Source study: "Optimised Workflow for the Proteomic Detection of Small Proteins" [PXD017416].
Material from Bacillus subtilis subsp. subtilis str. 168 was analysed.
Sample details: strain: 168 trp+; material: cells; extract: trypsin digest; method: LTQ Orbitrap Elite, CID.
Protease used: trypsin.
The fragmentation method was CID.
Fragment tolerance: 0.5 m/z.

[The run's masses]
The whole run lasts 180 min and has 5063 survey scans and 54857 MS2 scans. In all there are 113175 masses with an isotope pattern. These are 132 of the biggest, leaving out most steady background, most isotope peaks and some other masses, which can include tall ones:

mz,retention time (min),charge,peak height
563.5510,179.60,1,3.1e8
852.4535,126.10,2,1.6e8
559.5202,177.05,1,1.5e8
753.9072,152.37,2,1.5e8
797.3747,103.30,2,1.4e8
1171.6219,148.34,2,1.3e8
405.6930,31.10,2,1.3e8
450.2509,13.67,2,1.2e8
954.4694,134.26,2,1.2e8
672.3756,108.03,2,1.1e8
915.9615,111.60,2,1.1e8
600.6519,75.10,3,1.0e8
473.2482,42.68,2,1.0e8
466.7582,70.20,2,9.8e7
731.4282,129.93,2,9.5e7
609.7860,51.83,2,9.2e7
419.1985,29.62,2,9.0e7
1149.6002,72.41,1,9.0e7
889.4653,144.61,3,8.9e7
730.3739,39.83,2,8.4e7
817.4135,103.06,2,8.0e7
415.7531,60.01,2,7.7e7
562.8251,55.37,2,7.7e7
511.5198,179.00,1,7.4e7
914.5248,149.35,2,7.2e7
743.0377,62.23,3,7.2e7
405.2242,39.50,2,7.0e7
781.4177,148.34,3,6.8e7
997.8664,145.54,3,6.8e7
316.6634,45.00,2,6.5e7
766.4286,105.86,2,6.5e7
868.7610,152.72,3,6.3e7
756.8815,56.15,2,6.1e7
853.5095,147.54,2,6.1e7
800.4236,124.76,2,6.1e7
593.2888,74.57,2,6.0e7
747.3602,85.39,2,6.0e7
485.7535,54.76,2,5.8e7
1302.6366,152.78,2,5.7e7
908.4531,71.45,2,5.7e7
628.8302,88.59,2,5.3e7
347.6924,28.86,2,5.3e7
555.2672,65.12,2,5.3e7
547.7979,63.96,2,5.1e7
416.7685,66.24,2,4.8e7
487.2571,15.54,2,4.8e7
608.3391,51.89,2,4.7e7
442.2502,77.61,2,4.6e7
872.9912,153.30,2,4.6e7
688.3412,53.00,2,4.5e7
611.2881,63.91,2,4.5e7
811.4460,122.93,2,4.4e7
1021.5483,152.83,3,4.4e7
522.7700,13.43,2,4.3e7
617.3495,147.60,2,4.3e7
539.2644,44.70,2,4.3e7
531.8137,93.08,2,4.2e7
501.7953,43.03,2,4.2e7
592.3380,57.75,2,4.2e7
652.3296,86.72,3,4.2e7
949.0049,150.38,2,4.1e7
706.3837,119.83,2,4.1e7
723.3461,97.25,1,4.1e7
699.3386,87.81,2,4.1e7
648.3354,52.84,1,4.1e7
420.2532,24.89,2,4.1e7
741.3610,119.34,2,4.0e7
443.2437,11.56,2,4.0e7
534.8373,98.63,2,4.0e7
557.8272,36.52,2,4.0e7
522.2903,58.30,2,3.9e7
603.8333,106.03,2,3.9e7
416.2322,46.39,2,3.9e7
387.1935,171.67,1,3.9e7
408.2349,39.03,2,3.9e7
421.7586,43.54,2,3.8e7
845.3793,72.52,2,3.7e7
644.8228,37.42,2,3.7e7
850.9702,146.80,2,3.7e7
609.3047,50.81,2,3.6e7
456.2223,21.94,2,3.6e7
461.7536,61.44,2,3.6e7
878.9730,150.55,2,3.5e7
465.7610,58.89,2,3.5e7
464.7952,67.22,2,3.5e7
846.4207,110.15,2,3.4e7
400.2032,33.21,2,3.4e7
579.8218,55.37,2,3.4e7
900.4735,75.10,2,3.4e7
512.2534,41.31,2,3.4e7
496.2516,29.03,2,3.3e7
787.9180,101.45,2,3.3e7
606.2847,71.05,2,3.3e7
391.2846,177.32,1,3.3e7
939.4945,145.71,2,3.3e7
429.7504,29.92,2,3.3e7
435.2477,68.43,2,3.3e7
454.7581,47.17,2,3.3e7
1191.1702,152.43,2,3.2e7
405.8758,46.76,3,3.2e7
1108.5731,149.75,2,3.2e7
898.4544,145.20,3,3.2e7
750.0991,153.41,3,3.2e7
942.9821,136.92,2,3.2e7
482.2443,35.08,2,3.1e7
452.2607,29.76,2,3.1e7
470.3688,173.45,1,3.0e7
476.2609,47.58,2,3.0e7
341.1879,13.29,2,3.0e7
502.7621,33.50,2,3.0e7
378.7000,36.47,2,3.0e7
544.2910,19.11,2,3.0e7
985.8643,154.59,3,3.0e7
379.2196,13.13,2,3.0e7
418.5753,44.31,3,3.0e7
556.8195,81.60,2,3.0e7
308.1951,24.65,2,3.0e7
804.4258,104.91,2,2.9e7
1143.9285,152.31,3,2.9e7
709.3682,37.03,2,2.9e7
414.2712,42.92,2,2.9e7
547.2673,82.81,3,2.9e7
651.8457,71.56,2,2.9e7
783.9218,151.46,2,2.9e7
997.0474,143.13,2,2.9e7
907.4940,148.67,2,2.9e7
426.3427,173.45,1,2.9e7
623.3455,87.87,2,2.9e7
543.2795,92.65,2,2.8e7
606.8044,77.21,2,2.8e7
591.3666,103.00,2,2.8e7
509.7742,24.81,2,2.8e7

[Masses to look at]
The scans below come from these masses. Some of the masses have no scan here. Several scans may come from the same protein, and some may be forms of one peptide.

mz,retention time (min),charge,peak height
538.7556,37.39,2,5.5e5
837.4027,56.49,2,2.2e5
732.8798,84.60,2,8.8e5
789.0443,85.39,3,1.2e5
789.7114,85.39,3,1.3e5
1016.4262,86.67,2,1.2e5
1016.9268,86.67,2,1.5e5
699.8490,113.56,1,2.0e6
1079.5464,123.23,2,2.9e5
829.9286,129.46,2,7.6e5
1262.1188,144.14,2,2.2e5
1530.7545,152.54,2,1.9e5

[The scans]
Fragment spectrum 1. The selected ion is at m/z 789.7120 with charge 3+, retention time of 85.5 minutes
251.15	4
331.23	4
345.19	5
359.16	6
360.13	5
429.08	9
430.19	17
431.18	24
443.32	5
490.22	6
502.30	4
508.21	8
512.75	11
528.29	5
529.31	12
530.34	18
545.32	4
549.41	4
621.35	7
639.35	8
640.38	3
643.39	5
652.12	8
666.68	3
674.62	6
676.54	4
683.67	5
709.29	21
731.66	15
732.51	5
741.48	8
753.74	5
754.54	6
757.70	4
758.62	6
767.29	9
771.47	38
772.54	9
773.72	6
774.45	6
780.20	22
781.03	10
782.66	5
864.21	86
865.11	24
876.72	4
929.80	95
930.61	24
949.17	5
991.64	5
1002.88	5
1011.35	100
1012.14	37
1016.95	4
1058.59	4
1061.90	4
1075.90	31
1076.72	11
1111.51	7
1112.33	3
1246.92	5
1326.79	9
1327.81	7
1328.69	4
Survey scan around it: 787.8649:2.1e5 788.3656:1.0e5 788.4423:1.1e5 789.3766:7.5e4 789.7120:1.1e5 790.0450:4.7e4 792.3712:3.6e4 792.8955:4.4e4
Peptide call: SGAEYMYFN(+0.98)NVETKPGIGYPK selected as M+1
Confidence: speculative
Other possibilities: SGAEYMYFNN(+0.98)VETKPGIGYPK selected as M+1 (speculative); SGAEYMYFNNVETKPGIGYPK selected as M+2 (speculative)
The extra dalton could be deamidation or an isotope peak.
Protein: Nitrate reductase beta chain (narH, P42176)
Assignments (best match): y7 at 731.66 | y8 2+ at 430.19 | y10 2+ at 545.32 | y12 2+ at 652.12 | y13 2+ at 709.29 | y15 2+ at 864.21 | y16 2+ at 929.80 | y17 2+ at 1011.35 | y18 2+ at 1075.90 | y19 2+ at 1111.51 | b4 at 345.19 | b5 at 508.21 | b19 2+ at 1061.90 | y12-H2O 3+ at 429.08 | b5-H2O at 490.22 | y7 isotope at 732.51

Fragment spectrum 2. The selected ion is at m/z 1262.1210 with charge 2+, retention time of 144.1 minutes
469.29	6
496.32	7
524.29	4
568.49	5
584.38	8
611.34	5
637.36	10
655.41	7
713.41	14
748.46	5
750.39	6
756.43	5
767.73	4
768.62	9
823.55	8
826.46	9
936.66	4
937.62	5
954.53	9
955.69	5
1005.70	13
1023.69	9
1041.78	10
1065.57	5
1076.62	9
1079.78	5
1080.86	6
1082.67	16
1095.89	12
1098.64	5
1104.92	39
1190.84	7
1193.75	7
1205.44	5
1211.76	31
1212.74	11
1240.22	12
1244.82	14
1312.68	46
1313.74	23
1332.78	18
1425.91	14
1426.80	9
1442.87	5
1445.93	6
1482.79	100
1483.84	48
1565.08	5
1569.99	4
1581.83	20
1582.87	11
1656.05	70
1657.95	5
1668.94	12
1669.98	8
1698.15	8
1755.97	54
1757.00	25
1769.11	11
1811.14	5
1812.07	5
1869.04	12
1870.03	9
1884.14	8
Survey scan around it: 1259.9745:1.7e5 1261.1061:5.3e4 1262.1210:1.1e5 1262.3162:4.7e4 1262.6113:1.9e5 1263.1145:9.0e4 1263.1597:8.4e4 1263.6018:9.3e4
Peptide call: SIDPELISSVGLTEQQIEDMYR
Confidence: firm
Protein: Nitrate reductase beta chain (narH, P42176)
Assignments: y3 at 469.29 | y4 at 584.38 | y5 at 713.41 | y6 at 826.46 | y7 at 954.53 | y8 at 1082.67 | y10 at 1312.68 | y11 at 1425.91 | y12 at 1482.79 | y13 at 1581.83 | y14 at 1668.94 | y15 at 1755.97 | y16 at 1869.04 | y19 2+ at 1104.92 | b6 at 655.41 | b7 at 768.62 | b10 at 1041.78 | b11 at 1098.64 | b12 at 1211.76 | b15 at 1569.99 | b16 at 1698.15 | b17 at 1811.14 | y7-H2O at 936.66 | y7-NH3 at 937.62 | y8-NH3 at 1065.57 | y19-H2O 2+ at 1095.89 | b5-H2O at 524.29 | b6-H2O at 637.36 | b7-H2O at 750.39 | b10-H2O at 1023.69 | y7 isotope at 955.69 | b12 isotope at 1212.74 | y10 isotope at 1313.74 | y11 isotope at 1426.80 | y12 isotope at 1483.84 | y13 isotope at 1582.87 | y14 isotope at 1669.98 | y15 isotope at 1757.00 | b17 isotope at 1812.07 | y16 isotope at 1870.03

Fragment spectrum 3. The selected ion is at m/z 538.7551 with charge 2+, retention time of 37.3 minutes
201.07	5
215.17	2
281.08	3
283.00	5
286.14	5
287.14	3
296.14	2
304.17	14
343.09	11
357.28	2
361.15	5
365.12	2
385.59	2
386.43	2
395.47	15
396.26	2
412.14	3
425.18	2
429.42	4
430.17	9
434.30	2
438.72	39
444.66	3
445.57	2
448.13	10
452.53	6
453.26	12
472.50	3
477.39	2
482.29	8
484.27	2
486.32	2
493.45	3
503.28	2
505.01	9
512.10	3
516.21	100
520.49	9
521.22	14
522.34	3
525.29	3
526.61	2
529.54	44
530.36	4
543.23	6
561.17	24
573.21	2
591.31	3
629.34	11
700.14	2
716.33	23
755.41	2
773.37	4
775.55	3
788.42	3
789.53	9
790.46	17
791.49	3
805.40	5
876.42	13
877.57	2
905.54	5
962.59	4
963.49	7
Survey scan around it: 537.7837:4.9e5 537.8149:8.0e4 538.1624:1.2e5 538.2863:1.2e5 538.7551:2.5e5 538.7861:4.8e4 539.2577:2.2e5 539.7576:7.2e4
Peptide call: ISC(+57.02)SIPDER
Confidence: firm
Protein: Uncharacterized protein YydD (yydD, Q45598)
Assignments: y2 at 304.17 | y4 at 516.21 | y5 at 629.34 | y6 at 716.33 | y7 at 876.42 | y7 2+ at 438.72 | y8 at 963.49 | b2 at 201.07 | b3 at 361.15 | b4 at 448.13 | b5 at 561.17 | b7 at 773.37 | y2-H2O at 286.14 | b3-H2O at 343.09 | b4-H2O at 430.17 | b5-H2O at 543.23 | b7-H2O at 755.41 | precursor-H2O 2+ at 529.54 | y7 isotope at 877.57

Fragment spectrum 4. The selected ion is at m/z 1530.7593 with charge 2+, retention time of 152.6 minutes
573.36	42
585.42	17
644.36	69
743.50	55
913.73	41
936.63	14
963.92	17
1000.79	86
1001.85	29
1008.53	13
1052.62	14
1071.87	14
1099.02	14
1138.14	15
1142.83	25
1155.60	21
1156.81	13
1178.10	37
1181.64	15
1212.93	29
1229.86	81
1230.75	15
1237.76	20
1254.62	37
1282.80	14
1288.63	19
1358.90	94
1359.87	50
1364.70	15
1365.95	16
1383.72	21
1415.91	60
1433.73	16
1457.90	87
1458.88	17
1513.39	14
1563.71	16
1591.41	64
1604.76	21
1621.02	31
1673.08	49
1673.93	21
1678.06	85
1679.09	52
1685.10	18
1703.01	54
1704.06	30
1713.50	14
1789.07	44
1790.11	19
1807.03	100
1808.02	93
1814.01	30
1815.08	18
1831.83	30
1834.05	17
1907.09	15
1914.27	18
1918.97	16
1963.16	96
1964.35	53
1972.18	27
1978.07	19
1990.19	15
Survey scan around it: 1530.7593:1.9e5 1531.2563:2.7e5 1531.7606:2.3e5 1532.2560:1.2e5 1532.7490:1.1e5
Peptide call: SDLFFAGQMTGVEGYVESAASGLVAGINAAK
Confidence: firm
Protein: Methylenetetrahydrofolate--tRNA-(uracil-5-)-methyltransferase TrmFO (trmFO, P39815)
Assignments: y6 at 573.36 | y7 at 644.36 | y8 at 743.50 | y10 at 913.73 | y11 at 1000.79 | y12 at 1071.87 | y13 at 1142.83 | y14 at 1229.86 | y15 at 1358.90 | y16 at 1457.90 | y17 at 1621.02 | y18 at 1678.06 | y19 at 1807.03 | y21 at 1963.16 | b11 at 1155.60 | b12 at 1254.62 | b13 at 1383.72 | b16 at 1703.01 | b17 at 1831.83 | b18 at 1918.97 | b19 at 1990.19 | y14-NH3 at 1212.93 | b12-NH3 at 1237.76 | b13-H2O at 1365.95 | b17-H2O at 1814.01 | y11 isotope at 1001.85 | y14 isotope at 1230.75 | y15 isotope at 1359.87 | y16 isotope at 1458.88 | y18 isotope at 1679.09 | b16 isotope at 1704.06 | y19 isotope at 1808.02 | b17-H2O isotope at 1815.08 | y21 isotope at 1964.35

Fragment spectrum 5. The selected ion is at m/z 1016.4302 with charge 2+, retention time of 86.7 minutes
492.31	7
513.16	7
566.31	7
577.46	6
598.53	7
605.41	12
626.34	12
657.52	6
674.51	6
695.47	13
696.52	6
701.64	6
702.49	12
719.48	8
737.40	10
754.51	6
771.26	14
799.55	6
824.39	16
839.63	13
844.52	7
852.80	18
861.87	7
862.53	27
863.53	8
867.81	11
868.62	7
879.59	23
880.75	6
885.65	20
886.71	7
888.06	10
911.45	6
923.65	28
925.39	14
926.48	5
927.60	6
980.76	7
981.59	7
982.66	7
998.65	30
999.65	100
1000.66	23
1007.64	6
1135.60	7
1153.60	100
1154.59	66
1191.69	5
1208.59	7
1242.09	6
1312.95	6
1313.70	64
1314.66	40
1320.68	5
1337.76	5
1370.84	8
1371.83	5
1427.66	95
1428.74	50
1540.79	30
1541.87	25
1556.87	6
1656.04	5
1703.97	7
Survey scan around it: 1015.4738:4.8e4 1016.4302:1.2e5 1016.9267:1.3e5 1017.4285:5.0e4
Peptide call: GEAAYLNC(+57.02)PMTEEEFDR
Confidence: good
Protein: Methylenetetrahydrofolate--tRNA-(uracil-5-)-methyltransferase TrmFO (trmFO, P39815)
Assignments: y4 at 566.31 | y5 at 695.47 | y6 at 824.39 | y7 at 925.39 | y9 at 1153.60 | y10 at 1313.70 | y10 2+ at 657.52 | y11 at 1427.66 | y12 at 1540.79 | y12 2+ at 771.26 | y13 at 1703.97 | y13 2+ at 852.80 | y14 2+ at 888.06 | y15 2+ at 923.65 | b5 at 492.31 | b6 at 605.41 | b7 at 719.48 | b8 at 879.59 | b11 at 1208.59 | b12 at 1337.76 | y9-H2O at 1135.60 | b7-NH3 at 702.49 | b8-NH3 at 862.53 | b11-NH3 at 1191.69 | b12-NH3 at 1320.68 | precursor-H2O 2+ at 1007.64 | y5 isotope at 696.52 | b8-NH3 isotope at 863.53 | b8 isotope at 880.75 | y7 isotope at 926.48 | y9 isotope at 1154.59 | y10 isotope at 1314.66 | y11 isotope at 1428.74 | y12 isotope at 1541.87

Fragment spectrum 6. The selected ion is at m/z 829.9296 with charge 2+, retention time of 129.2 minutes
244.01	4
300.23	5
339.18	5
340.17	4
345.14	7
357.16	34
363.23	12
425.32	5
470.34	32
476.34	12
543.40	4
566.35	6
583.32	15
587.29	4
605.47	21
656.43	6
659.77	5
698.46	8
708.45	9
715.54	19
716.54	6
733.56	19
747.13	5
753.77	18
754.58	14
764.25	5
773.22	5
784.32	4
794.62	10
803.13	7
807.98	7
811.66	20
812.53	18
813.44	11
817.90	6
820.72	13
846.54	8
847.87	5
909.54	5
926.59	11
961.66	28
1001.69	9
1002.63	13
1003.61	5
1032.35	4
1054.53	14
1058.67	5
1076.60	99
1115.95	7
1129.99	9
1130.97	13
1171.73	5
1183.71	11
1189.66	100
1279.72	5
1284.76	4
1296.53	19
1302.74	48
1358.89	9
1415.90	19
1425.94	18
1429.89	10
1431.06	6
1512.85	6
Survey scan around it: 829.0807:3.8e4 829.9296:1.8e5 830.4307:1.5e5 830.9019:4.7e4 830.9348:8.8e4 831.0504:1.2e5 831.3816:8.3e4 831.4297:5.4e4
Peptide call: NELLLDDLQELESK
Confidence: firm
Protein: Uncharacterized protein YydD (yydD, Q45598)
Assignments: y3 at 363.23 | y4 at 476.34 | y5 at 605.47 | y6 at 733.56 | y7 at 846.54 | y8 at 961.66 | y9 at 1076.60 | y10 at 1189.66 | y11 at 1302.74 | y12 at 1415.90 | y12 2+ at 708.45 | y13 2+ at 773.22 | b2 at 244.01 | b3 at 357.16 | b4 at 470.34 | b5 at 583.32 | b6 at 698.46 | b8 at 926.59 | b9 at 1054.53 | b10 at 1183.71 | b11 at 1296.53 | b12 at 1425.94 | b13 at 1512.85 | y3-H2O at 345.14 | y5-H2O at 587.29 | y6-H2O at 715.54 | y9-H2O at 1058.67 | y10-H2O at 1171.73 | y11-H2O at 1284.76 | b3-H2O at 339.18 | b5-NH3 at 566.35 | b8-NH3 at 909.54 | b11-NH3 at 1279.72

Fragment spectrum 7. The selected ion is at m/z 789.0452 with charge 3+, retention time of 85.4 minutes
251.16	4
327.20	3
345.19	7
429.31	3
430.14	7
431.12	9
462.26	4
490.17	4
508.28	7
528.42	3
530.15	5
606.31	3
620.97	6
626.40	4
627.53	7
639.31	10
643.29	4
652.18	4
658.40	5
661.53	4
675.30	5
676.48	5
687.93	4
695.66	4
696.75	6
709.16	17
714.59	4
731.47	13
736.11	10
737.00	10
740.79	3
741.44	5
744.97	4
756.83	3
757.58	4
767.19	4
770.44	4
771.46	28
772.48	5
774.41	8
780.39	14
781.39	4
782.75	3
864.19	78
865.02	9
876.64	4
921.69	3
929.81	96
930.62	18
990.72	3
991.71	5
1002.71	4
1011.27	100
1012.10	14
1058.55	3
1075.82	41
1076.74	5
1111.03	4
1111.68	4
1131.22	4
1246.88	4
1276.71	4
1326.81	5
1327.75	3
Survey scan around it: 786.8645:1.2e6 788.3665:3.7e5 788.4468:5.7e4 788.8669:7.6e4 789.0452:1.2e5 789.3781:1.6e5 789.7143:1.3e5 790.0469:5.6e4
Peptide call: SGAEYMYFNNVETKPGIGYPK
Confidence: firm
Protein: Nitrate reductase beta chain (narH, P42176)
Assignments: y7 at 731.47 | y12 2+ at 652.18 | y13 2+ at 709.16 | y15 2+ at 864.19 | y16 2+ at 929.81 | y17 2+ at 1011.27 | y18 2+ at 1075.82 | y19 2+ at 1111.03 | b4 at 345.19 | b5 at 508.28 | b6 at 639.31 | b11 at 1276.71 | b4-H2O at 327.20 | b5-H2O at 490.17

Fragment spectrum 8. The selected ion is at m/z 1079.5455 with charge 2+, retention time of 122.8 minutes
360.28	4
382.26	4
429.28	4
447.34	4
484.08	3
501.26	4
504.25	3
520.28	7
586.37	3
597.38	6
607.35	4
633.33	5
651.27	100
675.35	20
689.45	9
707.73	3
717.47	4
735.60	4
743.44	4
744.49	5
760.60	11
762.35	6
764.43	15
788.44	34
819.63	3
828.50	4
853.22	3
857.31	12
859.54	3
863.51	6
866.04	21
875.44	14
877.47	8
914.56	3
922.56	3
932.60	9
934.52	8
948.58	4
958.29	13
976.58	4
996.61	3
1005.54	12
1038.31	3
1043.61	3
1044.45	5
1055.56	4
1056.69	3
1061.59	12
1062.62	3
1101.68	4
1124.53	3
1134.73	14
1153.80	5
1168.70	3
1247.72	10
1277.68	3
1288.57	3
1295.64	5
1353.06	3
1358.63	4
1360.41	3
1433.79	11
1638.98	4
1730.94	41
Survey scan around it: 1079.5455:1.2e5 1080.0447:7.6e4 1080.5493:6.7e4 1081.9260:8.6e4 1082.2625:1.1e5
Peptide call: EQGIPAEWIEAAQQSPIYK
Confidence: firm
Protein: Nitrate reductase beta chain (narH, P42176)
Assignments: y4 at 520.28 | y5 at 607.35 | y7 at 863.51 | y8 at 934.52 | y9 at 1005.54 | y10 at 1134.73 | y11 at 1247.72 | y12 at 1433.79 | y15 at 1730.94 | y15 2+ at 866.04 | y16 2+ at 922.56 | b12 at 1295.64 | b12-H2O at 1277.68 | a9 at 996.61

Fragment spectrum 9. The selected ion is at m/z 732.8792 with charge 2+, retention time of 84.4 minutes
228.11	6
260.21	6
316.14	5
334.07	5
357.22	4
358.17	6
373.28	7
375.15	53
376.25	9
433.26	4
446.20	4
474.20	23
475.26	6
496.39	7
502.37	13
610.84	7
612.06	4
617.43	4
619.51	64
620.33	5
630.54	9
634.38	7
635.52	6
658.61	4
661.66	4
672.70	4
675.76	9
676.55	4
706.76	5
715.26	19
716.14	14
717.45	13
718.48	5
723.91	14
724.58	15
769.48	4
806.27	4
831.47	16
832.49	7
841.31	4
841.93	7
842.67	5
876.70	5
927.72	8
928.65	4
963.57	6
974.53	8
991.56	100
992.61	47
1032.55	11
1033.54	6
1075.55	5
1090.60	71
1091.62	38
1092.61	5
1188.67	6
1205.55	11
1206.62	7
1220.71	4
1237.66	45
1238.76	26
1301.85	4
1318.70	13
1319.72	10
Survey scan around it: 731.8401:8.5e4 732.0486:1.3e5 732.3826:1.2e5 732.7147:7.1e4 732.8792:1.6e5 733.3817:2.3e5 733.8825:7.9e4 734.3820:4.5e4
Peptide call: NLFVC(+57.02)NSQEILK
Confidence: firm
Protein: Uncharacterized protein YydD (yydD, Q45598)
Assignments: y2 at 260.21 | y3 at 373.28 | y4 at 502.37 | y5 at 630.54 | y6 at 717.45 | y7 at 831.47 | y8 at 991.56 | y8 2+ at 496.39 | y9 at 1090.60 | y10 at 1237.66 | y10 2+ at 619.51 | y11 2+ at 675.76 | b2 at 228.11 | b3 at 375.15 | b4 at 474.20 | b5 at 634.38 | b8 at 963.57 | b10 at 1205.55 | b11 at 1318.70 | y8-NH3 at 974.53 | y10-NH3 at 1220.71 | b3-H2O at 357.22 | b3-NH3 at 358.17 | b5-NH3 at 617.43 | b9-NH3 at 1075.55 | b10-NH3 at 1188.67 | precursor-H2O 2+ at 723.91 | b3 isotope at 376.25 | b4 isotope at 475.26 | y6 isotope at 718.48 | y7 isotope at 832.49 | y8 isotope at 992.61 | y9 isotope at 1091.62 | b10 isotope at 1206.62 | y10 isotope at 1238.76 | b11 isotope at 1319.72

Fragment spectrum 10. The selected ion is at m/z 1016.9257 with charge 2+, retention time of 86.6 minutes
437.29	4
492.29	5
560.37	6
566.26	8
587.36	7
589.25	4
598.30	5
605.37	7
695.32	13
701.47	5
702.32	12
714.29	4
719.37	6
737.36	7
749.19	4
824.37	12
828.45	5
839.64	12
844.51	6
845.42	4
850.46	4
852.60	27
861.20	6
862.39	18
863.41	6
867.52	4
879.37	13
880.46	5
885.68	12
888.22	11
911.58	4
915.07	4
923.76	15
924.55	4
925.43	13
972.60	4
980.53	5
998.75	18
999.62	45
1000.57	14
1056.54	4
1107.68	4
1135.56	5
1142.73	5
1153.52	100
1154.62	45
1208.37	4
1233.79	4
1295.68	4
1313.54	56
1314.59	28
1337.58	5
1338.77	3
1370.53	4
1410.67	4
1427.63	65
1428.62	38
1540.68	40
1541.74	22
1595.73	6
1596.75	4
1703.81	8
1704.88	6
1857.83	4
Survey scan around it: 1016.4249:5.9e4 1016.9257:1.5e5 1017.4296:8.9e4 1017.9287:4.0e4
Peptide call: GEAAYLNC(+57.02)PMTEEEFDR selected as M+1
Confidence: firm
Protein: Methylenetetrahydrofolate--tRNA-(uracil-5-)-methyltransferase TrmFO (trmFO, P39815)
Assignments: y3 at 437.29 | y4 at 566.26 | y5 at 695.32 | y6 at 824.37 | y7 at 925.43 | y8 at 1056.54 | y9 at 1153.52 | y10 at 1313.54 | y11 at 1427.63 | y11 2+ at 714.29 | y12 at 1540.68 | y13 at 1703.81 | y13 2+ at 852.60 | y14 2+ at 888.22 | y15 2+ at 923.76 | b5 at 492.29 | b6 at 605.37 | b7 at 719.37 | b8 at 879.37 | b12 at 1337.58 | b14 at 1595.73 | b16 at 1857.83 | y9-H2O at 1135.56 | y10-H2O at 1295.68 | b6-H2O at 587.36 | b7-H2O at 701.47 | b7-NH3 at 702.32 | b8-NH3 at 862.39 | b8-NH3 isotope at 863.41 | b8 isotope at 880.46 | y9 isotope at 1154.62 | y10 isotope at 1314.59 | b12 isotope at 1338.77 | y11 isotope at 1428.62 | y12 isotope at 1541.74 | b14 isotope at 1596.75 | y13 isotope at 1704.88

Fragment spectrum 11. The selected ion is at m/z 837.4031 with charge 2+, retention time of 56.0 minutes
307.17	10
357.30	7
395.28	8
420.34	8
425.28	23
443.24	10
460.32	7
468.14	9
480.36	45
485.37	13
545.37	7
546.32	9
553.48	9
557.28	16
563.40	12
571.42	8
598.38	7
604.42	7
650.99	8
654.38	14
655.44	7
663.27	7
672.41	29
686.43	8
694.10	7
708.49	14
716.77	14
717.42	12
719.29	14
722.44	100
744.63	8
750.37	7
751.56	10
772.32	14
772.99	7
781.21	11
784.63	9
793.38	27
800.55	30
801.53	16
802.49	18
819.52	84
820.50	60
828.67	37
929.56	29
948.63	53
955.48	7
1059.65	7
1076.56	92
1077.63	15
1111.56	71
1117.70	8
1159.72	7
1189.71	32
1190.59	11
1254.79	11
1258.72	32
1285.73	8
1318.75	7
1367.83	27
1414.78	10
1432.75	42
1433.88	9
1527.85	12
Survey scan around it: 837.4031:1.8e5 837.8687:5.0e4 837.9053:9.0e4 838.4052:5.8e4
Peptide call: IQNEIFENEHIC(+57.02)K
Confidence: firm
Protein: Uncharacterized protein YydD (yydD, Q45598)
Assignments: y2 at 307.17 | y3 at 420.34 | y4 at 557.28 | y5 at 686.43 | y6 at 800.55 | y7 at 929.56 | y8 at 1076.56 | y9 at 1189.71 | y10 at 1318.75 | y11 at 1432.75 | y12 2+ at 781.21 | b4 at 485.37 | b5 at 598.38 | b9 at 1117.70 | b10 at 1254.79 | b11 at 1367.83 | b12 at 1527.85 | y8-NH3 at 1059.65 | y10-H2O 2+ at 650.99 | y11-H2O at 1414.78 | precursor-H2O 2+ at 828.67 | y6 isotope at 801.53 | y8 isotope at 1077.63 | y9 isotope at 1190.59 | y11 isotope at 1433.88

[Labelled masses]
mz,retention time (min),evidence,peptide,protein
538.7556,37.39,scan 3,ISC(+57.02)SIPDER,yydD
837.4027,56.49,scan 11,IQNEIFENEHIC(+57.02)K,yydD
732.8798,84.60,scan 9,NLFVC(+57.02)NSQEILK,yydD
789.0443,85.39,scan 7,SGAEYMYFNNVETKPGIGYPK,narH
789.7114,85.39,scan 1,SGAEYMYFN(+0.98)NVETKPGIGYPK selected as M+1 (uncertain),narH
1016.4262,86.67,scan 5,GEAAYLNC(+57.02)PMTEEEFDR,trmFO
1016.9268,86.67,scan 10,GEAAYLNC(+57.02)PMTEEEFDR selected as M+1,trmFO
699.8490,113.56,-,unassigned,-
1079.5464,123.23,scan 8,EQGIPAEWIEAAQQSPIYK,narH
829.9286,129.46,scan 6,NELLLDDLQELESK,yydD
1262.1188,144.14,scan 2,SIDPELISSVGLTEQQIEDMYR,narH
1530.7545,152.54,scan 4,SDLFFAGQMTGVEGYVESAASGLVAGINAAK,trmFO

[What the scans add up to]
- Scans 1, 2, 7 and 8: 3 peptides of Nitrate reductase beta chain (narH, P42176). These scans cover residues 34-54, 311-329 and 423-444 of its 487 residues.
- Scans 3, 6, 9 and 11: 4 peptides of Uncharacterized protein YydD (yydD, Q45598). These scans cover residues 8-19, 260-272, 473-481 and 551-564 of its 586 residues.
- Scans 4, 5 and 10: 2 peptides of Methylenetetrahydrofolate--tRNA-(uracil-5-)-methyltransferase TrmFO (trmFO, P39815). These scans cover residues 185-201 and 332-362 of its 435 residues.